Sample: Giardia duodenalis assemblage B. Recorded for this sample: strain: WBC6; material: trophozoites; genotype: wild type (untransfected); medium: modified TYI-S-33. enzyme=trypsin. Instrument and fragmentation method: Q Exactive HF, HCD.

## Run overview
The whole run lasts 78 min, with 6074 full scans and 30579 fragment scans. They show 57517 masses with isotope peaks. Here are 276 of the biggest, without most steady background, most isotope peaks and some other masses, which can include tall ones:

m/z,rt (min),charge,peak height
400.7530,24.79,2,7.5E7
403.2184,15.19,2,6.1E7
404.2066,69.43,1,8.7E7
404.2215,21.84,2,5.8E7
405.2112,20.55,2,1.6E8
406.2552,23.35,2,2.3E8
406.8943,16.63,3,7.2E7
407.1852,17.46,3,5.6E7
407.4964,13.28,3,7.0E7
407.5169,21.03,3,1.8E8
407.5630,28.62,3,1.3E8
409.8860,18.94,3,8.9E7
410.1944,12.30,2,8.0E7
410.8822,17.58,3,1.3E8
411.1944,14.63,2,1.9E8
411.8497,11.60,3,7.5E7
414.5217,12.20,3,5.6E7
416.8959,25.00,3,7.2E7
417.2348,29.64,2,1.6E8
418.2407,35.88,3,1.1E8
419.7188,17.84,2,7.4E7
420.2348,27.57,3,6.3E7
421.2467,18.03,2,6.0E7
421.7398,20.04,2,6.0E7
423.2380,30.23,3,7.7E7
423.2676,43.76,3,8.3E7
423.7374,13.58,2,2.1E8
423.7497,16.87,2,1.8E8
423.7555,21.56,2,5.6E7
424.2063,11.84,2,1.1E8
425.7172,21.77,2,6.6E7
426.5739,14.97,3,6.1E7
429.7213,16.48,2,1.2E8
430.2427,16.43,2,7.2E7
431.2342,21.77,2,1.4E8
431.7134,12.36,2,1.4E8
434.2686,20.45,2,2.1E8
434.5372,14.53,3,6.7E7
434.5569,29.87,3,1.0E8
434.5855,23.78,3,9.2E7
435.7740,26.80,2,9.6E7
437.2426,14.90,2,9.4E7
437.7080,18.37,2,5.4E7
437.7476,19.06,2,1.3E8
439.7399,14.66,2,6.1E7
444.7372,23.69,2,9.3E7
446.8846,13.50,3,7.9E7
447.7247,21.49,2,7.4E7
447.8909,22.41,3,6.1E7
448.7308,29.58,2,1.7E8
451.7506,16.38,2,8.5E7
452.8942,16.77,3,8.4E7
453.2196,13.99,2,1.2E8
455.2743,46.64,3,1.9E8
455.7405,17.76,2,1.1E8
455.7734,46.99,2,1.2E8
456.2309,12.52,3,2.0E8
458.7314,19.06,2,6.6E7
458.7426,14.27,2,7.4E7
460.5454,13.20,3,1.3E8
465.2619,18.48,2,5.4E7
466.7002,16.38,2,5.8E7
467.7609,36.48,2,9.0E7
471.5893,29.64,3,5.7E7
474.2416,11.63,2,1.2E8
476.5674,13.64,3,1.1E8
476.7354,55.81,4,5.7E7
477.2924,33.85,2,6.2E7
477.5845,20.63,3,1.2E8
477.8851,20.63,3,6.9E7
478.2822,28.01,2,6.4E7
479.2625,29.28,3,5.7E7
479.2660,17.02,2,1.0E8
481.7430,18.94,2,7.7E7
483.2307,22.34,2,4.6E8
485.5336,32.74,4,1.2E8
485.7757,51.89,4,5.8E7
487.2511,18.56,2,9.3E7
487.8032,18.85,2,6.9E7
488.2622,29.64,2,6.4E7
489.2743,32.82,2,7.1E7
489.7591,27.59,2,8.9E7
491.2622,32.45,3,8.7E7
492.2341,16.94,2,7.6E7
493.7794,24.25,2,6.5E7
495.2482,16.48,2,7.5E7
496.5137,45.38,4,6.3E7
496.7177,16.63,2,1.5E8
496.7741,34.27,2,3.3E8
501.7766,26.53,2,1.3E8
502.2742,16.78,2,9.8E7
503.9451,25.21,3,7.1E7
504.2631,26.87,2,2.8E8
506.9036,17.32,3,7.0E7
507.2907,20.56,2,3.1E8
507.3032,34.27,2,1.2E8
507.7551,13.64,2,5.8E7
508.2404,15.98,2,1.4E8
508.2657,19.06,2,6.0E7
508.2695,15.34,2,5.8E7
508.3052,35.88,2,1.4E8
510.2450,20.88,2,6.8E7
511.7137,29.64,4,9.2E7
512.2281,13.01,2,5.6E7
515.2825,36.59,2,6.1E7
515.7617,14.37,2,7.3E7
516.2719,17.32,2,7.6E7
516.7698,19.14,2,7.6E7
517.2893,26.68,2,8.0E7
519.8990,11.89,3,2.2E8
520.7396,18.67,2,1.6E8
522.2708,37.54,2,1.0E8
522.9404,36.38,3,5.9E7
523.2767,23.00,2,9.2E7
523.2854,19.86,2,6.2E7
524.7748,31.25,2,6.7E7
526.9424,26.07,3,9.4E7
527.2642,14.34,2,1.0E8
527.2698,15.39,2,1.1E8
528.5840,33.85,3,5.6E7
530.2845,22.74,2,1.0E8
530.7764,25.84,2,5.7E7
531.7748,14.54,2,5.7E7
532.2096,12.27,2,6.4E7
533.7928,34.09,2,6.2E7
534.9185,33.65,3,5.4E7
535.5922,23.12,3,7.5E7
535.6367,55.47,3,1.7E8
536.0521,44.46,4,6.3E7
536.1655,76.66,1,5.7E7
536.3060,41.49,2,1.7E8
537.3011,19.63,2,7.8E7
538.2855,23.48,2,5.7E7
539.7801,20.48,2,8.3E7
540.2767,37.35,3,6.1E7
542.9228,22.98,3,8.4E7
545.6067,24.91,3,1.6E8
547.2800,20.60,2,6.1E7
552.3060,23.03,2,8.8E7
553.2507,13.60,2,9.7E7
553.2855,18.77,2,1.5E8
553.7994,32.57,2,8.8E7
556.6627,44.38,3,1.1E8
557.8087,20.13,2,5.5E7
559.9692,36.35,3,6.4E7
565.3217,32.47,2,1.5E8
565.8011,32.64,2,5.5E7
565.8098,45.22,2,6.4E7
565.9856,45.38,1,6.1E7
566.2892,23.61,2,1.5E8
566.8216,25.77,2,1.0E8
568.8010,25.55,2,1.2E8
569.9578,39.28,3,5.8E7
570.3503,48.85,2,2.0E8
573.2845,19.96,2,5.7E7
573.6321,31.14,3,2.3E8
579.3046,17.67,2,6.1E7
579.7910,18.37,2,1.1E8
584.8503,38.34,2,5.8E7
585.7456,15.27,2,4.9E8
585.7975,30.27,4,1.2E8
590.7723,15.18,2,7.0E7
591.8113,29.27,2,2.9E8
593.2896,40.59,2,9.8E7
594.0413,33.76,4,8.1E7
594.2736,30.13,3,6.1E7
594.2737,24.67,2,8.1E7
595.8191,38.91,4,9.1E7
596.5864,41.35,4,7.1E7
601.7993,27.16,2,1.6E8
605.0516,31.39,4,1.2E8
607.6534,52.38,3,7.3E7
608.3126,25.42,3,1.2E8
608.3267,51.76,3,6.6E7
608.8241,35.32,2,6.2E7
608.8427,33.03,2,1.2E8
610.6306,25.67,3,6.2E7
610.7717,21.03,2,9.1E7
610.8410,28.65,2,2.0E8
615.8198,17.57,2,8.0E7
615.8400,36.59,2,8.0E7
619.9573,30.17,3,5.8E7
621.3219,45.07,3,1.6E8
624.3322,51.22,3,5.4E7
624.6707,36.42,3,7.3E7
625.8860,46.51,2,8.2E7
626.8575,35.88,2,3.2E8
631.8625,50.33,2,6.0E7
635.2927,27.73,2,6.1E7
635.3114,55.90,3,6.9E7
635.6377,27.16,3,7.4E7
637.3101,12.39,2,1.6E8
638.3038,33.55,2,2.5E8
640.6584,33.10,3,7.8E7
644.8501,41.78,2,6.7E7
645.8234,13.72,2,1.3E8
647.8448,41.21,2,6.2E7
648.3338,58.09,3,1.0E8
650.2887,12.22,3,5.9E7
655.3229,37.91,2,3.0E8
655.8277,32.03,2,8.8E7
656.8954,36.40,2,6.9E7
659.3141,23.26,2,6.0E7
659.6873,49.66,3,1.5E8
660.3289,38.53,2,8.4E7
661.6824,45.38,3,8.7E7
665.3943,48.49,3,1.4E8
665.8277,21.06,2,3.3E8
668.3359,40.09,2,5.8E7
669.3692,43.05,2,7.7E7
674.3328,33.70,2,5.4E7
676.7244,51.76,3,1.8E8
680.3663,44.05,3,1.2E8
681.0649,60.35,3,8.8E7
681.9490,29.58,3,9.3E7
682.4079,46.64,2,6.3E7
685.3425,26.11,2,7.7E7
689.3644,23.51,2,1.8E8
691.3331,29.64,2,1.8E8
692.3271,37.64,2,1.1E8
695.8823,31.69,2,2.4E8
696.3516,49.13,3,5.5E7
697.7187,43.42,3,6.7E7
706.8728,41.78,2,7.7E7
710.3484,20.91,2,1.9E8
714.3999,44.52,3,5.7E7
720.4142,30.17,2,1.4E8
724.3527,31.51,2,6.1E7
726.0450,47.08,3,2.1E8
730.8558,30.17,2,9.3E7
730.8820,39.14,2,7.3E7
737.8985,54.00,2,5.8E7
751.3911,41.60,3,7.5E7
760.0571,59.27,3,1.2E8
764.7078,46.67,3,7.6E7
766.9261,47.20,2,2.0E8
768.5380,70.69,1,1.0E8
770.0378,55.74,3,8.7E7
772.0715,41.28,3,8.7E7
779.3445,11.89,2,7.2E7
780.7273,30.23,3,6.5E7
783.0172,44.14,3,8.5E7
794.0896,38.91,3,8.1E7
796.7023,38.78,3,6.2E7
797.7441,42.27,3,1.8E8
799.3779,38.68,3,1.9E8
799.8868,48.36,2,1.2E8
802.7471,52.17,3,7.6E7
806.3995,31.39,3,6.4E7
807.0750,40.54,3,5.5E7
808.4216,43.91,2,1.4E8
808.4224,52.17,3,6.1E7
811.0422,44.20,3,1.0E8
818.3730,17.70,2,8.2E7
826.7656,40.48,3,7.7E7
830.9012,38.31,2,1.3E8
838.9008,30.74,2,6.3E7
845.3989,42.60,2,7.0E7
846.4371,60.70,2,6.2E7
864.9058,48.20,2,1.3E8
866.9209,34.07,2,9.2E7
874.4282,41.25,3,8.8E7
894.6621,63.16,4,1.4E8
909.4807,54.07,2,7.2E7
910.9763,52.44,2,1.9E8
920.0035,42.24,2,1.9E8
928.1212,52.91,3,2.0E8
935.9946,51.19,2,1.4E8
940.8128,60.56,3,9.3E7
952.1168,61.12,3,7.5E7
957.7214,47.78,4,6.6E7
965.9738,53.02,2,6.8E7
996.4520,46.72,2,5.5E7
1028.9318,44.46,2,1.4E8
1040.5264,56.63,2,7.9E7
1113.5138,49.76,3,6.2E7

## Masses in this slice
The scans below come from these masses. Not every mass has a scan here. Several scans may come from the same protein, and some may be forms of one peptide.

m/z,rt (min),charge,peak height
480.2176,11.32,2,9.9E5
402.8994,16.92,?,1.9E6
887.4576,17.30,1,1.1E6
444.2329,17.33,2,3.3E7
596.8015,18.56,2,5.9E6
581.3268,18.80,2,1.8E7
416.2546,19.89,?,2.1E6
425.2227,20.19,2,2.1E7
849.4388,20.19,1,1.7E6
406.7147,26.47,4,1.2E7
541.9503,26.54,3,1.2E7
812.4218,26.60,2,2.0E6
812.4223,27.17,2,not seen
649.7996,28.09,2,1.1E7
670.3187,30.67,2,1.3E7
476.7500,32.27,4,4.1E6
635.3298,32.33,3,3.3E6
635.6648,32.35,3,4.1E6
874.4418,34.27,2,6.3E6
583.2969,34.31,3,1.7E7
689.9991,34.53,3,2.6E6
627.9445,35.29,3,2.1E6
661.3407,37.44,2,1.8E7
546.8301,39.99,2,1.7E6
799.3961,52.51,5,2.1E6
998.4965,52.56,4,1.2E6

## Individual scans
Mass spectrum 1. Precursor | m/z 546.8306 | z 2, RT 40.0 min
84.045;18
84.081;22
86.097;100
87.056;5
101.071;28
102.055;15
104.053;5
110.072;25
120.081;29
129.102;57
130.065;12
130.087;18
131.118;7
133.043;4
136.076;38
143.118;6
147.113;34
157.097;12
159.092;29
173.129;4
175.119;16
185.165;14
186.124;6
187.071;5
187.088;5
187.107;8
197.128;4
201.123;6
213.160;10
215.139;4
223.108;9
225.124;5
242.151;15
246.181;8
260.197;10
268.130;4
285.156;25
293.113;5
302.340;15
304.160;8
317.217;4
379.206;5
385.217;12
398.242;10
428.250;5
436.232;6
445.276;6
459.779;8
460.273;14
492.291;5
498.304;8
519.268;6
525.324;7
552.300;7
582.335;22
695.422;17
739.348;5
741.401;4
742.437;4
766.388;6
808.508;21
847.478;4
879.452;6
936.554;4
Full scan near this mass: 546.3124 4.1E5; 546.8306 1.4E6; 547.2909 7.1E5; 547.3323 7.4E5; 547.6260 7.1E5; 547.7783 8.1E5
Peptide matches: {"(carb)-LQLLHQAVK": "fairly confident, 85%"}
From: SALP-1/ Assemblin/beta giardin family protein (QR46_1406, A0A132NY22)
Peaks accounted for: [(147.113, "y1+"), (246.181, "y2+"), (317.217, "y3+"), (445.276, "y4+"), (582.335, "y5+"), (695.422, "y6+"), (808.508, "y7+"), (936.554, "y8+"), (157.097, "b1+"), (285.156, "b2+"), (398.242, "b3+"), (847.478, "b7+"), (130.087, "y1-NH3+"), (428.250, "y4-NH3+"), (460.273, "y8-NH3++"), (268.130, "b2-NH3+"), (129.102, "a1+"), (242.151, "int QL"), (379.206, "int LHQ"), (436.232, "int HQAV"), (492.291, "int QLLH"), (84.045, "immonium Q-NH3"), (84.081, "immonium K-NH3"), (86.097, "immonium L/I"), (101.071, "immonium Q"), (110.072, "immonium H")]

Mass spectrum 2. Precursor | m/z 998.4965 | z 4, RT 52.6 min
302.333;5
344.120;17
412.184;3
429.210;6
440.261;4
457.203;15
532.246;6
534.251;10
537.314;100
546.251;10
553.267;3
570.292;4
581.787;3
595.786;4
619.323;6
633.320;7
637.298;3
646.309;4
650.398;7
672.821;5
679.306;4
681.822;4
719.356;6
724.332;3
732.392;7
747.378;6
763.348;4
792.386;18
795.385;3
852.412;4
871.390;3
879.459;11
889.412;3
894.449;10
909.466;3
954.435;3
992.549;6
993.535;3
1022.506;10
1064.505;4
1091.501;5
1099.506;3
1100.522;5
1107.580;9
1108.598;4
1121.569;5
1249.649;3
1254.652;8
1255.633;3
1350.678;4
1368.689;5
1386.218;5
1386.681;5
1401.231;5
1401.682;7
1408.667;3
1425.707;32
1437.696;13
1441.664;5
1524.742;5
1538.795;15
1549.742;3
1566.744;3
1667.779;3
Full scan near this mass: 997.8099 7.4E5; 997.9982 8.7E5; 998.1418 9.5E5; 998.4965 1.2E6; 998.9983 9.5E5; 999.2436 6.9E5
Peptide matches: {"MLDEHITNHVTALNNLIEQHTSETQVQFQAMLER": "fairly confident, 90%"}
From: SALP-1/ Assemblin/beta giardin family protein (QR46_1406, A0A132NY22)
Peaks accounted for: [(619.323, "y5+"), (747.378, "y6+"), (894.449, "y7+"), (1022.506, "y8+"), (1121.569, "y9+"), (1249.649, "y10+"), (1350.678, "y11+"), (1566.744, "y13+"), (1667.779, "y14+"), (954.435, "b8+"), (1091.501, "b9+"), (546.251, "b9++"), (595.786, "b10++"), (646.309, "b11++"), (681.822, "b12++"), (795.385, "b14++"), (852.412, "b15++"), (1549.742, "y13-NH3+"), (637.298, "b11-H2O++"), (672.821, "b12-H2O++")]

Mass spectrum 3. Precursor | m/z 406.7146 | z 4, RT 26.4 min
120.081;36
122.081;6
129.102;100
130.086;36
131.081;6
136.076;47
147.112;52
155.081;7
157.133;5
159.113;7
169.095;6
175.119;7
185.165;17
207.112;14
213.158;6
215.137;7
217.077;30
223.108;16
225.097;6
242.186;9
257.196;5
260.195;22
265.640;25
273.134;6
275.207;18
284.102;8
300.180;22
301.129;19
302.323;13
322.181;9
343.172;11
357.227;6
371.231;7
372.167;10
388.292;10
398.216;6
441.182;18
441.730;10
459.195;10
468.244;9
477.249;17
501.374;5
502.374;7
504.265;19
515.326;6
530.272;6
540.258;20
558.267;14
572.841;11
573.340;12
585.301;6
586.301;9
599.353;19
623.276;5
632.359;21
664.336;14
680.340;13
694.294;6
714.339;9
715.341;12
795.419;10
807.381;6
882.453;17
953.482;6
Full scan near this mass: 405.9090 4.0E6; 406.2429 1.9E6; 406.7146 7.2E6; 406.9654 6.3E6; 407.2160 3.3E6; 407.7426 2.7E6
Peptide matches: {"AYHSVIASYKDEIK": "confident, 99%"}
From: SALP-1/ Assemblin/beta giardin family protein (QR46_1406, A0A132NY22)
Peaks accounted for: [(147.112, "y1+"), (260.195, "y2+"), (504.265, "y4+"), (632.359, "y5+"), (795.419, "y6+"), (398.216, "y6++"), (882.453, "y7+"), (441.730, "y7++"), (953.482, "y8+"), (477.249, "y8++"), (372.167, "b3+"), (459.195, "b4+"), (558.267, "b5+"), (129.102, "y1-H2O+"), (130.086, "y1-NH3+"), (242.186, "y2-H2O+"), (371.231, "y3-H2O+"), (468.244, "y8-H2O++"), (441.182, "b4-H2O+"), (540.258, "b5-H2O+"), (207.112, "a2+"), (530.272, "a5+"), (136.076, "immonium Y")]
Another precursor seems to contribute: ADRLEELIKK [z=3] - y2+ 275.207, b3+ 343.172, y3+ 388.292, y4+ 501.374, b5+ 585.301, b6+ 714.339

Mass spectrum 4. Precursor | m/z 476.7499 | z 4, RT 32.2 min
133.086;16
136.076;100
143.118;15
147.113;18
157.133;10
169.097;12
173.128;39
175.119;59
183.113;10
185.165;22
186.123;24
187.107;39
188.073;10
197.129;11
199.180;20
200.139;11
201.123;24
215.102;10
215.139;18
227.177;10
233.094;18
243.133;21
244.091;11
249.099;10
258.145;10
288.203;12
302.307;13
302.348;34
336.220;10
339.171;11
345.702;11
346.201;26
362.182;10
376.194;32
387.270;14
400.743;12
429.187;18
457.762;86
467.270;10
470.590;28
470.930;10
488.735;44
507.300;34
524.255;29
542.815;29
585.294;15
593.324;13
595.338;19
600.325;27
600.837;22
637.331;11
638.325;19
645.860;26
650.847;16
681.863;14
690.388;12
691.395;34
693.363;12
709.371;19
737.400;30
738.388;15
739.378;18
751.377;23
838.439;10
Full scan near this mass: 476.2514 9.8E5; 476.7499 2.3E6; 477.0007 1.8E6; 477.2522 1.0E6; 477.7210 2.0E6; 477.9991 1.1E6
Peptide matches: {"YQHLYDAVNEQVLRR": "confident, 99%"}
From: SALP-1/ Assemblin/beta giardin family protein (QR46_1406, A0A132NY22)
Peaks accounted for: [(175.119, "y1+"), (336.220, "y5++"), (400.743, "y6++"), (457.762, "y7++"), (507.300, "y8++"), (542.815, "y9++"), (600.325, "y10++"), (681.863, "y11++"), (738.388, "y12++"), (429.187, "b3+"), (524.255, "b4-H2O+"), (136.076, "immonium Y")]

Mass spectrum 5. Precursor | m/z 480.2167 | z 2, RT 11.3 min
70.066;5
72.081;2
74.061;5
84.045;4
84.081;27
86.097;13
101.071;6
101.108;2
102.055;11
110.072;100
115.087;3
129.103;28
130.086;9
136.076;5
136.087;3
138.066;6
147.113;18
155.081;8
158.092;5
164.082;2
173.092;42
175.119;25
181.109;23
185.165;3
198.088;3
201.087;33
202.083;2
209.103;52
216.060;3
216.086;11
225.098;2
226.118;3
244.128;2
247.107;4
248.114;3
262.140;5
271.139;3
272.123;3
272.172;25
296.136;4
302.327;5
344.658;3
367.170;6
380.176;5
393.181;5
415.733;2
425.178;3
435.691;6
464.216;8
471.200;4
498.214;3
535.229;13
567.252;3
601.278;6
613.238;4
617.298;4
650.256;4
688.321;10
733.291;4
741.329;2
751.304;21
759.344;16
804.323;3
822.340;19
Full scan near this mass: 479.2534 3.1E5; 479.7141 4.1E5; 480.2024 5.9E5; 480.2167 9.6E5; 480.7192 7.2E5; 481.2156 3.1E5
Peptide matches: {"AEASHAMDK": "confident, 99%"}
From: SALP-1/ Assemblin/beta giardin family protein (QR46_1406, A0A132NY22)
Peaks accounted for: [(147.113, "y1+"), (262.140, "y2+"), (393.181, "y3+"), (464.216, "y4+"), (601.278, "y5+"), (344.658, "y6++"), (759.344, "y7+"), (380.176, "y7++"), (201.087, "b2+"), (272.123, "b3+"), (567.252, "b6+"), (129.103, "y1-H2O+"), (130.086, "y1-NH3+"), (741.329, "y7-H2O+"), (435.691, "y8-H2O++"), (173.092, "a2+"), (244.128, "a3+"), (225.098, "int SH"), (296.136, "int ASH"), (367.170, "int ASHA"), (84.045, "immonium E-H2O"), (84.081, "immonium K-NH3"), (101.108, "immonium K"), (102.055, "immonium E"), (110.072, "immonium H")]
Another precursor seems to contribute: HATDMNDR [z=2] - y1+ 175.119, b2+ 209.103, b4+ 425.178, y4+ 535.229, y5+ 650.256, y6+ 751.304, y7+ 822.340

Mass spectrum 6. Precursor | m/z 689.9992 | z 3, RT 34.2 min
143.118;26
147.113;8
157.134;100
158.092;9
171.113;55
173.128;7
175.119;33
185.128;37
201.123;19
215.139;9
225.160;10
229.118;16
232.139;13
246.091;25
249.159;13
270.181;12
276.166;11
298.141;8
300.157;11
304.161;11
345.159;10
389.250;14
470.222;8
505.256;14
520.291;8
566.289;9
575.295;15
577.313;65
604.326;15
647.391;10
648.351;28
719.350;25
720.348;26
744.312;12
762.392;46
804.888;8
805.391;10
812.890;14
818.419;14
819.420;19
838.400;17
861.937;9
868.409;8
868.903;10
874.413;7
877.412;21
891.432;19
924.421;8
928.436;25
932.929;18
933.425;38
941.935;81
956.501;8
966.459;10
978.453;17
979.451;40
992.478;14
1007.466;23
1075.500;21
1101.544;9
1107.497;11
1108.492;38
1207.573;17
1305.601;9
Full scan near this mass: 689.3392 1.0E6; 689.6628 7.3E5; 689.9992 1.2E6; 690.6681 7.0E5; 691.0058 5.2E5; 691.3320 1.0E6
Peptide matches: {"AIEEERAEFTENAGMLTR via the M+1 peak": "confident, 99%"}
From: SALP-1/ Assemblin/beta giardin family protein (QR46_1406, A0A132NY22)
Peaks accounted for: [(175.119, "y1+"), (276.166, "y2+"), (389.250, "y3+"), (520.291, "y4+"), (577.313, "y5+"), (648.351, "y6+"), (762.392, "y7+"), (891.432, "y8+"), (992.478, "y9+"), (812.890, "y14++"), (877.412, "y15++"), (941.935, "y16++"), (185.128, "b2+"), (928.436, "b8+"), (1075.500, "b9+"), (1305.601, "b11+"), (158.092, "y1-NH3+"), (874.413, "y8-NH3+"), (868.409, "y15-H2O++"), (868.903, "y15-NH3++"), (932.929, "y16-H2O++"), (933.425, "y16-NH3++"), (157.134, "a2+"), (215.139, "int LT")]

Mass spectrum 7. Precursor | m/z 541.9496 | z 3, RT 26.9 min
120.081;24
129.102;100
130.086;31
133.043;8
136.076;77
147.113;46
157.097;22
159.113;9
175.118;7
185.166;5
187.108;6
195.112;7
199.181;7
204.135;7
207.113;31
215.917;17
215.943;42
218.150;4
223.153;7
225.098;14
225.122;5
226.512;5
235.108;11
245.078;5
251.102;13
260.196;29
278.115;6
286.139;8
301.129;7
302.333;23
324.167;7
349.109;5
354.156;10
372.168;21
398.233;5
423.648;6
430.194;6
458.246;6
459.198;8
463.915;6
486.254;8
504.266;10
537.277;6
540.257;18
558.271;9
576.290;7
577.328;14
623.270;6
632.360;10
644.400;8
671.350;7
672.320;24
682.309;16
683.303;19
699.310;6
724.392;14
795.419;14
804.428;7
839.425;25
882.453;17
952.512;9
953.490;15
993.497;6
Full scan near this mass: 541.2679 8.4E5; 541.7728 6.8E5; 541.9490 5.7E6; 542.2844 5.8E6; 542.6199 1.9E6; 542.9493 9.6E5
Same neutral mass as scan 3, at another charge and at about the same time. The peaks in common include scan 3's b5+, y1+, y2+, y4+, y5+, y6+, y7+ and y8+.
Peptide matches: {"AYHSVIASYKDEIK": "confident, 99%"}
From: SALP-1/ Assemblin/beta giardin family protein (QR46_1406, A0A132NY22)
Peaks accounted for: [(147.113, "y1+"), (260.196, "y2+"), (504.266, "y4+"), (632.360, "y5+"), (795.419, "y6+"), (882.453, "y7+"), (953.490, "y8+"), (463.915, "y12+++"), (235.108, "b2+"), (372.168, "b3+"), (459.198, "b4+"), (558.271, "b5+"), (671.350, "b6+"), (129.102, "y1-H2O+"), (130.086, "y1-NH3+"), (486.254, "y4-H2O+"), (354.156, "b3-H2O+"), (540.257, "b5-H2O+"), (207.113, "a2+"), (324.167, "int HSV"), (136.076, "immonium Y")]

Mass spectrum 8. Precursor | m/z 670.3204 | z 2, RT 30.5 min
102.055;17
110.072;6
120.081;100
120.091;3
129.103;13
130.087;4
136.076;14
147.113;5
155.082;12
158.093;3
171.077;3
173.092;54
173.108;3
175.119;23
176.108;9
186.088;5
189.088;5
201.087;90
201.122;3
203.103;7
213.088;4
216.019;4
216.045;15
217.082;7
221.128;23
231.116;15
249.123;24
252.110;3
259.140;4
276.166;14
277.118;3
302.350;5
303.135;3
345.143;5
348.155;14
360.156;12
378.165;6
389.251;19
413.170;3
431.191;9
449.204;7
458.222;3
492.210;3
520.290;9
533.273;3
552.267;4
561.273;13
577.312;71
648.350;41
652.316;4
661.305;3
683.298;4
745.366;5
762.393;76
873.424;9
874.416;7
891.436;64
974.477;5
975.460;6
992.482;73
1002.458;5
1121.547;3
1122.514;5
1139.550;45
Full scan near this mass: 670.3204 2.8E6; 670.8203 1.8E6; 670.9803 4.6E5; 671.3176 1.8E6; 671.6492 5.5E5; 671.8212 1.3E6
Peptide matches: {"AEFTENAGMLTR": "confident, 99%"}
From: SALP-1/ Assemblin/beta giardin family protein (QR46_1406, A0A132NY22)
Peaks accounted for: [(175.119, "y1+"), (276.166, "y2+"), (389.251, "y3+"), (520.290, "y4+"), (577.312, "y5+"), (648.350, "y6+"), (762.393, "y7+"), (891.436, "y8+"), (992.482, "y9+"), (1139.550, "y10+"), (201.087, "b2+"), (348.155, "b3+"), (449.204, "b4+"), (158.093, "y1-NH3+"), (259.140, "y2-NH3+"), (745.366, "y7-NH3+"), (873.424, "y8-H2O+"), (874.416, "y8-NH3+"), (974.477, "y9-H2O+"), (975.460, "y9-NH3+"), (1121.547, "y10-H2O+"), (561.273, "y10-H2O++"), (431.191, "b4-H2O+"), (173.092, "a2+"), (186.088, "int NA"), (221.128, "int FT-CO"), (249.123, "int FT"), (277.118, "int EF"), (345.143, "int TEN"), (360.156, "int EFT-H2O"), (378.165, "int EFT"), (492.210, "int FTEN"), (102.055, "immonium E"), (120.081, "immonium F")]

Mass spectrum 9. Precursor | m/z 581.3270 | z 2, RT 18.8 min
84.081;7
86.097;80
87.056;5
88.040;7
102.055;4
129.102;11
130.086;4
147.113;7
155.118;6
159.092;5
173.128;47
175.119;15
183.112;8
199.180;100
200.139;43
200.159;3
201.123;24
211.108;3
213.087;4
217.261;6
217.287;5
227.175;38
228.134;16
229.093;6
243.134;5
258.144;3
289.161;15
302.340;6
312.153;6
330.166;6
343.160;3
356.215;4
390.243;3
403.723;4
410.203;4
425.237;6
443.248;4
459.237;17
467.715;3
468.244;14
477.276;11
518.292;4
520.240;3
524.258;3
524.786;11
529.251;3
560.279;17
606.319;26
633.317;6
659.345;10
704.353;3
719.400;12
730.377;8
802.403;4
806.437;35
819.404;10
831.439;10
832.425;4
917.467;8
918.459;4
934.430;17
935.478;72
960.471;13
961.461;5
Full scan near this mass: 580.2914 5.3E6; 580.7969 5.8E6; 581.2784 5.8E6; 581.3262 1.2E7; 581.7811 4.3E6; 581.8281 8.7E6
Peptide matches: {"LIESIESSKR": "confident, 99%"}
From: SALP-1/ Assemblin/beta giardin family protein (QR46_1406, A0A132NY22)
Peaks accounted for: [(175.119, "y1+"), (390.243, "y3+"), (477.276, "y4+"), (606.319, "y5+"), (719.400, "y6+"), (806.437, "y7+"), (403.723, "y7++"), (935.478, "y8+"), (468.244, "y8++"), (524.786, "y9++"), (227.175, "b2+"), (356.215, "b3+"), (443.248, "b4+"), (917.467, "y8-H2O+"), (918.459, "y8-NH3+"), (459.237, "y8-H2O++"), (425.237, "b4-H2O+"), (199.180, "a2+"), (173.128, "int SI-CO"), (183.112, "int SI-H2O"), (201.123, "int SI"), (243.134, "int IE"), (312.153, "int IES-H2O"), (330.166, "int IES"), (84.081, "immonium K-NH3"), (86.097, "immonium L/I"), (102.055, "immonium E")]

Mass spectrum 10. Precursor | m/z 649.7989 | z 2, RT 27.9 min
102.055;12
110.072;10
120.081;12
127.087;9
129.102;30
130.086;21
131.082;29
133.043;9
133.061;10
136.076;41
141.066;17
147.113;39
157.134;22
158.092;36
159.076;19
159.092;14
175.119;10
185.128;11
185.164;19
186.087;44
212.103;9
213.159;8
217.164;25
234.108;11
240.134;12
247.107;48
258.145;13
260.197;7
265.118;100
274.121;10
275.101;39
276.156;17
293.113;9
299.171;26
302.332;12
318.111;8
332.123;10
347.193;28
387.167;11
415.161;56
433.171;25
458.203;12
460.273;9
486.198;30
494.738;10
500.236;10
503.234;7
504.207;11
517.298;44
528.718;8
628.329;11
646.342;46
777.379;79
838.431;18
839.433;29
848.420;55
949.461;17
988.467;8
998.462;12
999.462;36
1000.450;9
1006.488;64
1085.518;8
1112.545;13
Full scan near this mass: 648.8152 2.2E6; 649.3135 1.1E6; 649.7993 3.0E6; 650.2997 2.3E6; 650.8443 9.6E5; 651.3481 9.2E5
Peptide matches: {"EYGTAMEGLAEK": "confident, 99%"}
From: SALP-1/ Assemblin/beta giardin family protein (QR46_1406, A0A132NY22)
Peaks accounted for: [(147.113, "y1+"), (276.156, "y2+"), (347.193, "y3+"), (460.273, "y4+"), (517.298, "y5+"), (646.342, "y6+"), (777.379, "y7+"), (848.420, "y8+"), (949.461, "y9+"), (1006.488, "y10+"), (293.113, "b2+"), (129.102, "y1-H2O+"), (130.086, "y1-NH3+"), (258.145, "y2-H2O+"), (628.329, "y6-H2O+"), (494.738, "y10-H2O++"), (275.101, "b2-H2O+"), (332.123, "b3-H2O+"), (433.171, "b4-H2O+"), (504.207, "b5-H2O+"), (102.055, "a1+"), (265.118, "a2+"), (131.082, "int GT-CO"), (141.066, "int GT-H2O"), (157.134, "int LA-CO"), (159.076, "int GT"), (185.128, "int LA"), (318.111, "int MEG"), (136.076, "immonium Y")]

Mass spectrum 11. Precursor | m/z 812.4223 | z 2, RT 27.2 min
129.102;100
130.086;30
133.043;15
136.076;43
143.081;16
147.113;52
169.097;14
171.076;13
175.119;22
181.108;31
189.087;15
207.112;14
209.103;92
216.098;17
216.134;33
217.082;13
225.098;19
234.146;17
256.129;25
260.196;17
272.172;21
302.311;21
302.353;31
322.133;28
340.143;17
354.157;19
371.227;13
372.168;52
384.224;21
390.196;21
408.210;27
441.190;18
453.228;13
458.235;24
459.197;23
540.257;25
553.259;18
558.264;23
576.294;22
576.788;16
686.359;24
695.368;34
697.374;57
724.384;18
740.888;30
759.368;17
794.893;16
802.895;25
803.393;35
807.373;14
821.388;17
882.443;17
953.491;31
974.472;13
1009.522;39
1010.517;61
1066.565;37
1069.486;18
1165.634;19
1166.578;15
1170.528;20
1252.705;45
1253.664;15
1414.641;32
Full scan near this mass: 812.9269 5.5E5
The same neutral mass as scan 3, in a different charge state. Shared peaks include that scan's b3+, b4+, b5+, y1+, y2+, y7+ and y8+.
Peptide matches: {"AYHSVIASYKDEIK": "confident, 99%"}
From: SALP-1/ Assemblin/beta giardin family protein (QR46_1406, A0A132NY22)
Peaks accounted for: [(147.113, "y1+"), (260.196, "y2+"), (882.443, "y7+"), (953.491, "y8+"), (1066.565, "y9+"), (1165.634, "y10+"), (695.368, "y12++"), (372.168, "b3+"), (459.197, "b4+"), (558.264, "b5+"), (129.102, "y1-H2O+"), (130.086, "y1-NH3+"), (371.227, "y3-H2O+"), (686.359, "y12-H2O++"), (354.157, "b3-H2O+"), (441.190, "b4-H2O+"), (540.257, "b5-H2O+"), (724.384, "b7-H2O+"), (974.472, "b9-H2O+"), (207.112, "a2+"), (136.076, "immonium Y")]

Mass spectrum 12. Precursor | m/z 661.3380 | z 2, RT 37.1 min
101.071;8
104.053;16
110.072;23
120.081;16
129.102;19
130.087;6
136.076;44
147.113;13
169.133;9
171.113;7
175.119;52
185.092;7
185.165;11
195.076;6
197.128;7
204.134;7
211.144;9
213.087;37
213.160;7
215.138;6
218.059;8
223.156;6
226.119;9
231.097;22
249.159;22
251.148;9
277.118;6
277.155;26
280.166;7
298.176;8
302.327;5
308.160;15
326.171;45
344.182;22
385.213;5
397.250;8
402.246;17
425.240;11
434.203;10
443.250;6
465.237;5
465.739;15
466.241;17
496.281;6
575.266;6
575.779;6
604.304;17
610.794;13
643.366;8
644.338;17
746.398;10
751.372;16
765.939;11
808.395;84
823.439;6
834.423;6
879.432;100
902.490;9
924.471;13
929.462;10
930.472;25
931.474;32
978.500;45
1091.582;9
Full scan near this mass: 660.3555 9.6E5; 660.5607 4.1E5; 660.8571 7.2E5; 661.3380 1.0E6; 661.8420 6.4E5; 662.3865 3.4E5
Peptide matches: {"ETIVAGFSDLNR": "confident, 99%"}
From: SALP-1/ Assemblin/beta giardin family protein (QR46_1406, A0A132NY22)
Peaks accounted for: [(175.119, "y1+"), (402.246, "y3+"), (604.304, "y5+"), (751.372, "y6+"), (808.395, "y7+"), (879.432, "y8+"), (978.500, "y9+"), (1091.582, "y10+"), (231.097, "b2+"), (344.182, "b3+"), (443.250, "b4+"), (213.087, "b2-H2O+"), (326.171, "b3-H2O+"), (425.240, "b4-H2O+"), (496.281, "b5-H2O+"), (171.113, "int VA"), (185.165, "int IV-CO"), (197.128, "int TI-H2O"), (213.160, "int IV"), (215.138, "int TI"), (120.081, "immonium F")]

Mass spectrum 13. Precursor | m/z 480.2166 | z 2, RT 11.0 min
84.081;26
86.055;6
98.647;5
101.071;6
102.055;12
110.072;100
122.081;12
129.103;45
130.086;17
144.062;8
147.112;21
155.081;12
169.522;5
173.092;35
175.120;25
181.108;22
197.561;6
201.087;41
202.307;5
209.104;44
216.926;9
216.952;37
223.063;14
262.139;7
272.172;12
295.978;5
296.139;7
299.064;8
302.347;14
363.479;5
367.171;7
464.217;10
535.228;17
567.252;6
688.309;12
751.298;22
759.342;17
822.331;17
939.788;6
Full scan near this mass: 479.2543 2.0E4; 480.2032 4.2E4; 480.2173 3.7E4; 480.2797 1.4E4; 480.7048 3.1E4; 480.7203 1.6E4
Same precursor as scan 5 and at about the same time. Recurring here: scan 5's b2+, b6+, y1+, y2+, y4+ and y7+.
Peptide matches: {"AEASHAMDK": "confident, 99%"}
From: SALP-1/ Assemblin/beta giardin family protein (QR46_1406, A0A132NY22)
Peaks accounted for: [(147.112, "y1+"), (262.139, "y2+"), (464.217, "y4+"), (688.309, "y6+"), (759.342, "y7+"), (201.087, "b2+"), (567.252, "b6+"), (129.103, "y1-H2O+"), (130.086, "y1-NH3+"), (173.092, "a2+"), (367.171, "int ASHA"), (84.081, "immonium K-NH3"), (102.055, "immonium E"), (110.072, "immonium H")]

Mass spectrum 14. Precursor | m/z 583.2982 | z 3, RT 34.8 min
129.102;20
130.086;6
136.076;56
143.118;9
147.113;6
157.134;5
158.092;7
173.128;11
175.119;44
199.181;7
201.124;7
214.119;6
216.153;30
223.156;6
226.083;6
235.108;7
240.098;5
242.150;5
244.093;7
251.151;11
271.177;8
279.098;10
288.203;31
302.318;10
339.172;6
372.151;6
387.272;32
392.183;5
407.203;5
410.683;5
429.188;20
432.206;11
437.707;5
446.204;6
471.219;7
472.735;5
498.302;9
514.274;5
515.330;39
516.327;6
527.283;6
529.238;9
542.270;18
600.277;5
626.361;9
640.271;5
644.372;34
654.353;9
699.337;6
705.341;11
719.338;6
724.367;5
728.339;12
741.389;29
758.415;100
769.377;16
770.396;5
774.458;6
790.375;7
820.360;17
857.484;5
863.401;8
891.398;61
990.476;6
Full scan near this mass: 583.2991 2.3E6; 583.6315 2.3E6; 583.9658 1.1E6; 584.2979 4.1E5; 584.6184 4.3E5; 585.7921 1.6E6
Peptide matches: {"YQHLYDAVNEQVLR": "confident, 99%"}
From: SALP-1/ Assemblin/beta giardin family protein (QR46_1406, A0A132NY22)
Peaks accounted for: [(175.119, "y1+"), (288.203, "y2+"), (387.272, "y3+"), (515.330, "y4+"), (644.372, "y5+"), (758.415, "y6+"), (857.484, "y7+"), (429.188, "b3+"), (542.270, "b4+"), (705.341, "b5+"), (820.360, "b6+"), (410.683, "b6++"), (891.398, "b7+"), (446.204, "b7++"), (990.476, "b8+"), (158.092, "y1-NH3+"), (271.177, "y2-NH3+"), (498.302, "y4-NH3+"), (626.361, "y5-H2O+"), (741.389, "y6-NH3+"), (514.274, "a4+"), (863.401, "a7+"), (214.119, "int VN"), (223.156, "int HL-CO"), (226.083, "int NE-H2O"), (244.093, "int NE"), (251.151, "int HL"), (279.098, "int YD"), (372.151, "int NEQ"), (392.183, "int LYD"), (471.219, "int VNEQ"), (529.238, "int HLYD"), (136.076, "immonium Y")]

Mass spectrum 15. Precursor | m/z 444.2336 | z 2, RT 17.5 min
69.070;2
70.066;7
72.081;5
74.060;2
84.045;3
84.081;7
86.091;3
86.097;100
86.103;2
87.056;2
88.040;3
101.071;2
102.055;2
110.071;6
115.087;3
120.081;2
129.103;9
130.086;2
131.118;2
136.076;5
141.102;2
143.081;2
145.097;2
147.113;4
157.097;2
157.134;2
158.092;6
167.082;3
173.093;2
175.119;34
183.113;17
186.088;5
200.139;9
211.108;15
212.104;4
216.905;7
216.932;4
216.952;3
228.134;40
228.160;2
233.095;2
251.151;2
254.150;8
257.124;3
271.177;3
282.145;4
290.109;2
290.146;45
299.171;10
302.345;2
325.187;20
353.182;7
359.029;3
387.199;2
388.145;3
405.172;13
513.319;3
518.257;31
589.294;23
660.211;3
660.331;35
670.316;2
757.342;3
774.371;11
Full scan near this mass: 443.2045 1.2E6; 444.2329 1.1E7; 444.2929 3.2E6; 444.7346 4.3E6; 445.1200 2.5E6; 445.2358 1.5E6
Peptide matches: {"LNAAIDDR": "confident, 99%"}
From: SALP-1/ Assemblin/beta giardin family protein (QR46_1406, A0A132NY22)
Peaks accounted for: [(175.119, "y1+"), (290.146, "y2+"), (405.172, "y3+"), (518.257, "y4+"), (589.294, "y5+"), (660.331, "y6+"), (774.371, "y7+"), (228.134, "b2+"), (299.171, "b3+"), (158.092, "y1-NH3+"), (388.145, "y3-NH3+"), (757.342, "y7-NH3+"), (211.108, "b2-NH3+"), (282.145, "b3-NH3+"), (353.182, "b4-NH3+"), (200.139, "a2+"), (271.177, "a3+"), (115.087, "int AA-CO"), (143.081, "int AA"), (186.088, "int NA"), (257.124, "int NAA"), (86.097, "immonium L/I"), (87.056, "immonium N"), (88.040, "immonium D")]

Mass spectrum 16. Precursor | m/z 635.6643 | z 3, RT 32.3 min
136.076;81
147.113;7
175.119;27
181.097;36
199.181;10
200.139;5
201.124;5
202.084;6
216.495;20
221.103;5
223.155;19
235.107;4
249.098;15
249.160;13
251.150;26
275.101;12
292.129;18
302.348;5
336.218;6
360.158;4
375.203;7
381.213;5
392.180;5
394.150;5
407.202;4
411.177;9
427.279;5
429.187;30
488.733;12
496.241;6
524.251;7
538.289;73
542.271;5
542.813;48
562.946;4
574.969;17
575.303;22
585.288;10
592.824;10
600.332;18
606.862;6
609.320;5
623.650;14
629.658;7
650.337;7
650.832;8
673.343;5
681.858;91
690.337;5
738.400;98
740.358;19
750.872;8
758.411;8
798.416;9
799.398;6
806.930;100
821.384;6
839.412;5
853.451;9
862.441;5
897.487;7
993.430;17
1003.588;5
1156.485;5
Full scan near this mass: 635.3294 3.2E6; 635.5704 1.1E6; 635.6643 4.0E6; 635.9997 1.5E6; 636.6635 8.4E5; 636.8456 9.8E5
Peptide matches: {"YQHLYDAVNEQVLRR via the M+1 peak": "confident, 99%"}
From: SALP-1/ Assemblin/beta giardin family protein (QR46_1406, A0A132NY22)
Peaks accounted for: [(175.119, "y1+"), (336.218, "y5++"), (542.813, "y9++"), (600.332, "y10++"), (681.858, "y11++"), (738.400, "y12++"), (806.930, "y13++"), (538.289, "y13+++"), (292.129, "b2+"), (429.187, "b3+"), (542.271, "b4+"), (427.279, "y3-NH3+"), (897.487, "y7-NH3+"), (673.343, "y11-NH3++"), (798.416, "y13-NH3++"), (862.441, "y14-NH3++"), (275.101, "b2-NH3+"), (411.177, "b3-H2O+"), (629.658, "p-NH3+++"), (223.155, "int HL-CO"), (251.150, "int HL"), (392.180, "int LYD"), (136.076, "immonium Y")]

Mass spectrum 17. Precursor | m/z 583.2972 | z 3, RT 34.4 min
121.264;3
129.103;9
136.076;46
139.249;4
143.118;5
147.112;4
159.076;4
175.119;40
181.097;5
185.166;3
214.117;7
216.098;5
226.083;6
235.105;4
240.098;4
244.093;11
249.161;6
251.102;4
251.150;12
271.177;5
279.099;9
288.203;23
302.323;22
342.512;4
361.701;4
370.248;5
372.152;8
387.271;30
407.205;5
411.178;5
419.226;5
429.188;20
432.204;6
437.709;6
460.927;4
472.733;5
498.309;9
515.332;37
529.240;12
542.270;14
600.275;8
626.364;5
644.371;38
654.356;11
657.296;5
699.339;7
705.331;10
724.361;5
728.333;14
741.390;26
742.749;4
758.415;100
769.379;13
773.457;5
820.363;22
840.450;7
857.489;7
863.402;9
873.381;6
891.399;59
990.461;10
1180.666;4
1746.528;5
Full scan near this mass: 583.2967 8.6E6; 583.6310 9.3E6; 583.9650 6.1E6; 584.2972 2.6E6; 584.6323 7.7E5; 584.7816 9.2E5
Same precursor as scan 14 and at about the same time. Shared peaks include scan 14's b8+, y1+, y2+, y3+, y4+, y5+, y6+ and y7+.
Peptide matches: {"YQHLYDAVNEQVLR": "confident, 99%"}
From: SALP-1/ Assemblin/beta giardin family protein (QR46_1406, A0A132NY22)
Peaks accounted for: [(175.119, "y1+"), (288.203, "y2+"), (387.271, "y3+"), (515.332, "y4+"), (644.371, "y5+"), (758.415, "y6+"), (857.489, "y7+"), (429.188, "b3+"), (542.270, "b4+"), (705.331, "b5+"), (820.363, "b6+"), (891.399, "b7+"), (990.461, "b8+"), (271.177, "y2-NH3+"), (370.248, "y3-NH3+"), (498.309, "y4-NH3+"), (626.364, "y5-H2O+"), (741.390, "y6-NH3+"), (840.450, "y7-NH3+"), (411.178, "b3-H2O+"), (873.381, "b7-H2O+"), (863.402, "a7+"), (214.117, "int VN"), (216.098, "int NE-CO"), (226.083, "int NE-H2O"), (244.093, "int NE"), (251.102, "int YD-CO"), (251.150, "int HL"), (279.099, "int YD"), (372.152, "int NEQ"), (529.240, "int HLYD"), (136.076, "immonium Y")]

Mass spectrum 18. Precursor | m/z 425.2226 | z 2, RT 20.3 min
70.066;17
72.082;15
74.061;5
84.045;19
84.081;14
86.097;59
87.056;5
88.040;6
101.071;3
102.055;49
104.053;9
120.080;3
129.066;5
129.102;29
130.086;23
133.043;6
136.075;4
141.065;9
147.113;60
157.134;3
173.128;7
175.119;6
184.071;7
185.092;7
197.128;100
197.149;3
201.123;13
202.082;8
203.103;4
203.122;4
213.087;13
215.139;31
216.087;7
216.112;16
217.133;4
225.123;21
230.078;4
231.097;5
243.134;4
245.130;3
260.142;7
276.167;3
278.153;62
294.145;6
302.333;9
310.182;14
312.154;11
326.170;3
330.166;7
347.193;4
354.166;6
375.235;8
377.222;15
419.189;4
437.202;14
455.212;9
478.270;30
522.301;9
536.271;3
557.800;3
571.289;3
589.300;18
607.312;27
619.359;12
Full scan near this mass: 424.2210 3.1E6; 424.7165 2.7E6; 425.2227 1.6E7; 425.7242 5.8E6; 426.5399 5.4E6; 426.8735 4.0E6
Peptide matches: {"ELETVMK": "confident, 99%"}
From: SALP-1/ Assemblin/beta giardin family protein (QR46_1406, A0A132NY22)
Peaks accounted for: [(147.113, "y1+"), (278.153, "y2+"), (377.222, "y3+"), (478.270, "y4+"), (607.312, "y5+"), (243.134, "b2+"), (129.102, "y1-H2O+"), (130.086, "y1-NH3+"), (260.142, "y2-H2O+"), (589.300, "y5-H2O+"), (225.123, "b2-H2O+"), (354.166, "b3-H2O+"), (455.212, "b4-H2O+"), (102.055, "a1+"), (215.139, "a2+"), (173.128, "int TV-CO"), (201.123, "int TV"), (203.103, "int ET-CO"), (213.087, "int ET-H2O"), (231.097, "int ET"), (312.154, "int ETV-H2O"), (330.166, "int ETV"), (72.082, "immonium V"), (74.061, "immonium T"), (84.045, "immonium E-H2O"), (84.081, "immonium K-NH3"), (86.097, "immonium L/I"), (104.053, "immonium M")]

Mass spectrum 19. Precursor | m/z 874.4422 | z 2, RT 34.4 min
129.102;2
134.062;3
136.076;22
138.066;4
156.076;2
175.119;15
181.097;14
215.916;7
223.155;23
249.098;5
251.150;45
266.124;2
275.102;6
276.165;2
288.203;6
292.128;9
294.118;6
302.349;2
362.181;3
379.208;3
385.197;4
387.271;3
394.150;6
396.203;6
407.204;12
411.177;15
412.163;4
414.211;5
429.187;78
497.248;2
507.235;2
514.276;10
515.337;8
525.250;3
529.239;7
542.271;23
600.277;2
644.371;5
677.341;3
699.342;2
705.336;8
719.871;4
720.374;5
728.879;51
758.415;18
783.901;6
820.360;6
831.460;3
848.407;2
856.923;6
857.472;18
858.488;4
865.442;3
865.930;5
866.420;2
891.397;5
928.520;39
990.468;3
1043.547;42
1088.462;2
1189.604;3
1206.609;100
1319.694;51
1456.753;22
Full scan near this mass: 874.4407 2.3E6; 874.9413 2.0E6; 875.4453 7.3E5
The same neutral mass as scan 17, at another charge and at about the same time. Recurring here: that scan's b6+, b7+, b8+, y1+, y2+, y3+, y5+ and y6+.
Peptide matches: {"YQHLYDAVNEQVLR": "confident, 99%"}
From: SALP-1/ Assemblin/beta giardin family protein (QR46_1406, A0A132NY22)
Peaks accounted for: [(175.119, "y1+"), (288.203, "y2+"), (387.271, "y3+"), (644.371, "y5+"), (758.415, "y6+"), (928.520, "y8+"), (1043.547, "y9+"), (1206.609, "y10+"), (1319.694, "y11+"), (1456.753, "y12+"), (728.879, "y12++"), (292.128, "b2+"), (429.187, "b3+"), (542.271, "b4+"), (705.336, "b5+"), (820.360, "b6+"), (891.397, "b7+"), (990.468, "b8+"), (719.871, "y12-H2O++"), (783.901, "y13-H2O++"), (275.102, "b2-NH3+"), (411.177, "b3-H2O+"), (412.163, "b3-NH3+"), (525.250, "b4-NH3+"), (514.276, "a4+"), (677.341, "a5+"), (865.442, "p-H2O++"), (865.930, "p-NH3++"), (223.155, "int HL-CO"), (251.150, "int HL"), (266.124, "int QH"), (379.208, "int QHL"), (414.211, "int HLY"), (529.239, "int HLYD"), (136.076, "immonium Y"), (720.374, "y12-H2O++ isotope")]

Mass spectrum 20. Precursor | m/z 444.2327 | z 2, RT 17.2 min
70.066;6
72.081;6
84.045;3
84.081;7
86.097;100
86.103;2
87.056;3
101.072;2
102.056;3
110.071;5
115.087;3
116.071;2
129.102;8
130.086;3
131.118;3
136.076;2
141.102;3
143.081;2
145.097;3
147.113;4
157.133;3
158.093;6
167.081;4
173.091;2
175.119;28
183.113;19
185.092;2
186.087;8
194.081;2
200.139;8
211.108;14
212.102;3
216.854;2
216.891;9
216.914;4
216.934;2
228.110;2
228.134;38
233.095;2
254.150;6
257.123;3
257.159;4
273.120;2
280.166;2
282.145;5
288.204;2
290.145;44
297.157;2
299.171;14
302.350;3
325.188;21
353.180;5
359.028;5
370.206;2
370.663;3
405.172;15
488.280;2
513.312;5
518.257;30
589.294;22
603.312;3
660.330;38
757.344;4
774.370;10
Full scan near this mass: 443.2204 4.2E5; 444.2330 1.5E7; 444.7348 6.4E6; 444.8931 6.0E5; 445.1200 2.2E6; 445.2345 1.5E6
Same precursor as scan 15 and at about the same time. Shared peaks include that scan's b3+, y1+, y2+, y3+, y4+, y5+, y6+ and y7+.
Peptide matches: {"LNAAIDDR": "confident, 99%"}
From: SALP-1/ Assemblin/beta giardin family protein (QR46_1406, A0A132NY22)
Peaks accounted for: [(175.119, "y1+"), (290.145, "y2+"), (405.172, "y3+"), (518.257, "y4+"), (589.294, "y5+"), (660.330, "y6+"), (774.370, "y7+"), (228.134, "b2+"), (299.171, "b3+"), (370.206, "b4+"), (158.093, "y1-NH3+"), (273.120, "y2-NH3+"), (757.344, "y7-NH3+"), (211.108, "b2-NH3+"), (282.145, "b3-NH3+"), (353.180, "b4-NH3+"), (200.139, "a2+"), (115.087, "int AA-CO"), (143.081, "int AA"), (186.087, "int NA"), (257.123, "int NAA"), (86.097, "immonium L/I"), (87.056, "immonium N")]

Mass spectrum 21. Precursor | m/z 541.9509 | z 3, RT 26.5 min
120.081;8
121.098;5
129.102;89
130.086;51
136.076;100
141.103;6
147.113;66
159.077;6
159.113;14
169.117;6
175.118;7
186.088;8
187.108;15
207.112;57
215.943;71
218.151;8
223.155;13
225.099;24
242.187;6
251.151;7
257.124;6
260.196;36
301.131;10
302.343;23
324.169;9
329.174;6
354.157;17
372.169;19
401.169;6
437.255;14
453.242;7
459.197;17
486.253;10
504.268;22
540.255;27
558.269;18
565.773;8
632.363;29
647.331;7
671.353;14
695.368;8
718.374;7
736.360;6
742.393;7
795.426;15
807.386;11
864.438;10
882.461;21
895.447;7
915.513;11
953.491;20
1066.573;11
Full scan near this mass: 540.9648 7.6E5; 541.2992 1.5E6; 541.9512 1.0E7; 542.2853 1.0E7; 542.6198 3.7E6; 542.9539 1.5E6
The same neutral mass as scan 11, in a different charge state. Shared peaks include that scan's b4+, b5+, y1+, y2+, y7+, y8+, y9+ and y12++.
Peptide matches: {"AYHSVIASYKDEIK": "confident, 99%"}
From: SALP-1/ Assemblin/beta giardin family protein (QR46_1406, A0A132NY22)
Peaks accounted for: [(147.113, "y1+"), (260.196, "y2+"), (504.268, "y4+"), (632.363, "y5+"), (795.426, "y6+"), (882.461, "y7+"), (953.491, "y8+"), (1066.573, "y9+"), (695.368, "y12++"), (372.169, "b3+"), (459.197, "b4+"), (558.269, "b5+"), (671.353, "b6+"), (742.393, "b7+"), (129.102, "y1-H2O+"), (130.086, "y1-NH3+"), (242.187, "y2-H2O+"), (486.253, "y4-H2O+"), (864.438, "y7-H2O+"), (354.157, "b3-H2O+"), (540.255, "b5-H2O+"), (207.112, "a2+"), (159.077, "int AS"), (159.113, "int SV-CO"), (187.108, "int SV"), (225.099, "int HS"), (301.131, "int YH"), (324.169, "int HSV"), (437.255, "int HSVI"), (136.076, "immonium Y")]

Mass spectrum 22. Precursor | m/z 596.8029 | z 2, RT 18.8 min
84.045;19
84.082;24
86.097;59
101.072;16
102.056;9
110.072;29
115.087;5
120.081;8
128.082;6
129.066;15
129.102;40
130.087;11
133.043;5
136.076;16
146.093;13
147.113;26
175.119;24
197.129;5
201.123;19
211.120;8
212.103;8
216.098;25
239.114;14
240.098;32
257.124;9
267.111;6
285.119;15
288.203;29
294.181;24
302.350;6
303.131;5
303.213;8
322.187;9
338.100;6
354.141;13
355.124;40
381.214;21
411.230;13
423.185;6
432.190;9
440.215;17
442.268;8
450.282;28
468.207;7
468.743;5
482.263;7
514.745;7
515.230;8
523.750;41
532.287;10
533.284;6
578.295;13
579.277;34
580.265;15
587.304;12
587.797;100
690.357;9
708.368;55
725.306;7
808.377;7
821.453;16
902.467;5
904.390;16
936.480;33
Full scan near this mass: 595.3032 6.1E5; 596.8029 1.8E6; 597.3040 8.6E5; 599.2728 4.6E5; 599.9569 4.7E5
Peptide matches: {"QQDIEEFRK": "confident, 99%"}
From: SALP-1/ Assemblin/beta giardin family protein (QR46_1406, A0A132NY22)
Peaks accounted for: [(147.113, "y1+"), (303.213, "y2+"), (450.282, "y3+"), (708.368, "y5+"), (821.453, "y6+"), (411.230, "y6++"), (936.480, "y7+"), (468.743, "y7++"), (257.124, "b2+"), (523.750, "b8++"), (129.102, "y1-H2O+"), (130.087, "y1-NH3+"), (690.357, "y5-H2O+"), (239.114, "b2-H2O+"), (240.098, "b2-NH3+"), (354.141, "b3-H2O+"), (355.124, "b3-NH3+"), (468.207, "b4-NH3+"), (725.306, "b6-H2O+"), (514.745, "b8-H2O++"), (101.072, "a1+"), (587.797, "p-H2O++"), (84.045, "immonium E-H2O"), (84.082, "immonium K-NH3"), (86.097, "immonium L/I"), (102.056, "immonium E"), (120.081, "immonium F")]

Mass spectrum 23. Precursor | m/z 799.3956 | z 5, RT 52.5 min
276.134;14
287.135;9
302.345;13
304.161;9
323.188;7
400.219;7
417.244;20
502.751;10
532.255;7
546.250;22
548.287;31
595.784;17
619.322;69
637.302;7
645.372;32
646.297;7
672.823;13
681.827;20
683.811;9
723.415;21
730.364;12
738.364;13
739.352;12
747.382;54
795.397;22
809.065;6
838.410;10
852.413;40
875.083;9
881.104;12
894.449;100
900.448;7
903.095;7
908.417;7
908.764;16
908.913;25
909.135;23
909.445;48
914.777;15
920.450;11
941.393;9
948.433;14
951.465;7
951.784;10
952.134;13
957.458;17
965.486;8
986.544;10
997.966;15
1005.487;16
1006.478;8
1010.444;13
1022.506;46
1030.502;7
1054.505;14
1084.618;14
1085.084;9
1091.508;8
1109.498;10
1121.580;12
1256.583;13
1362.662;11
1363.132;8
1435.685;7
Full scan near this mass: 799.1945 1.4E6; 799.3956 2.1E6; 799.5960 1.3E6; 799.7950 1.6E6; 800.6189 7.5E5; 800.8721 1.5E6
Peptide matches: {"MLDEHITNHVTALNNLIEQHTSETQVQFQAMLER via the M+2 peak": "confident, 98%"}
From: SALP-1/ Assemblin/beta giardin family protein (QR46_1406, A0A132NY22)
Peaks accounted for: [(304.161, "y2+"), (417.244, "y3+"), (548.287, "y4+"), (619.322, "y5+"), (747.382, "y6+"), (894.449, "y7+"), (1022.506, "y8+"), (1121.580, "y9+"), (739.352, "b6+"), (1091.508, "b9+"), (546.250, "b9++"), (595.784, "b10++"), (646.297, "b11++"), (1362.662, "b12+"), (681.827, "b12++"), (738.364, "b13++"), (795.397, "b14++"), (852.413, "b15++"), (965.486, "b17++"), (809.065, "b21+++"), (881.104, "b23+++"), (914.777, "b24+++"), (1435.685, "b25++"), (957.458, "b25+++"), (287.135, "y2-NH3+"), (400.219, "y3-NH3+"), (730.364, "y6-NH3+"), (1005.487, "y8-NH3+"), (502.751, "y8-H2O++"), (637.302, "b11-H2O++"), (672.823, "b12-H2O++"), (900.448, "b16-NH3++"), (1363.132, "b24-NH3++"), (276.134, "int QF")]

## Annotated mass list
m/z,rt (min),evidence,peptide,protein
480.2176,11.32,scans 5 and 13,AEASHAMDK,SALP-1/ Assemblin/beta giardin family protein (A0A132NY22)
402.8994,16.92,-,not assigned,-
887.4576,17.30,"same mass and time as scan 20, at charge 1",LNAAIDDR,SALP-1/ Assemblin/beta giardin family protein (A0A132NY22)
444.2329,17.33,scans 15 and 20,LNAAIDDR,SALP-1/ Assemblin/beta giardin family protein (A0A132NY22)
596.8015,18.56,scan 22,QQDIEEFRK,SALP-1/ Assemblin/beta giardin family protein (A0A132NY22)
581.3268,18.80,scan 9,LIESIESSKR,SALP-1/ Assemblin/beta giardin family protein (A0A132NY22)
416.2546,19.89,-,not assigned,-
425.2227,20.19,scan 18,ELETVMK,SALP-1/ Assemblin/beta giardin family protein (A0A132NY22)
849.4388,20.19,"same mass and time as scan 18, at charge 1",ELETVMK,SALP-1/ Assemblin/beta giardin family protein (A0A132NY22)
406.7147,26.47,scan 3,AYHSVIASYKDEIK,SALP-1/ Assemblin/beta giardin family protein (A0A132NY22)
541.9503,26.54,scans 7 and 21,AYHSVIASYKDEIK,SALP-1/ Assemblin/beta giardin family protein (A0A132NY22)
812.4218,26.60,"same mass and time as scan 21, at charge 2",AYHSVIASYKDEIK,SALP-1/ Assemblin/beta giardin family protein (A0A132NY22)
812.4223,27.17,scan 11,AYHSVIASYKDEIK,SALP-1/ Assemblin/beta giardin family protein (A0A132NY22)
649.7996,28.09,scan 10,EYGTAMEGLAEK,SALP-1/ Assemblin/beta giardin family protein (A0A132NY22)
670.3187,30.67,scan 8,AEFTENAGMLTR,SALP-1/ Assemblin/beta giardin family protein (A0A132NY22)
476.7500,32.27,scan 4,YQHLYDAVNEQVLRR,SALP-1/ Assemblin/beta giardin family protein (A0A132NY22)
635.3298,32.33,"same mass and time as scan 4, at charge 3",YQHLYDAVNEQVLRR,SALP-1/ Assemblin/beta giardin family protein (A0A132NY22)
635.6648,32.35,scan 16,YQHLYDAVNEQVLRR via the M+1 peak,SALP-1/ Assemblin/beta giardin family protein (A0A132NY22)
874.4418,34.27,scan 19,YQHLYDAVNEQVLR,SALP-1/ Assemblin/beta giardin family protein (A0A132NY22)
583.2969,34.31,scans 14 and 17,YQHLYDAVNEQVLR,SALP-1/ Assemblin/beta giardin family protein (A0A132NY22)
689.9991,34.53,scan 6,AIEEERAEFTENAGMLTR via the M+1 peak,SALP-1/ Assemblin/beta giardin family protein (A0A132NY22)
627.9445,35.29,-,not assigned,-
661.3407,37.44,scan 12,ETIVAGFSDLNR,SALP-1/ Assemblin/beta giardin family protein (A0A132NY22)
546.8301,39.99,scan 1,(carb)-LQLLHQAVK,SALP-1/ Assemblin/beta giardin family protein (A0A132NY22)
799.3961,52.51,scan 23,MLDEHITNHVTALNNLIEQHTSETQVQFQAMLER via the M+2 peak,SALP-1/ Assemblin/beta giardin family protein (A0A132NY22)
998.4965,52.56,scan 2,MLDEHITNHVTALNNLIEQHTSETQVQFQAMLER,SALP-1/ Assemblin/beta giardin family protein (A0A132NY22)

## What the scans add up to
- Scans 1, 2, 3, 4, 5, 6, 7, 8, 9, 10, 11, 12, 13, 14, 15, 16, 17, 18, 19, 20, 21, 22 and 23: 14 peptides of SALP-1/ Assemblin/beta giardin family protein (QR46_1406, A0A132NY22). These scans cover residues 42-50, 64-150, 168-191 and 206-242 of its 255 residues.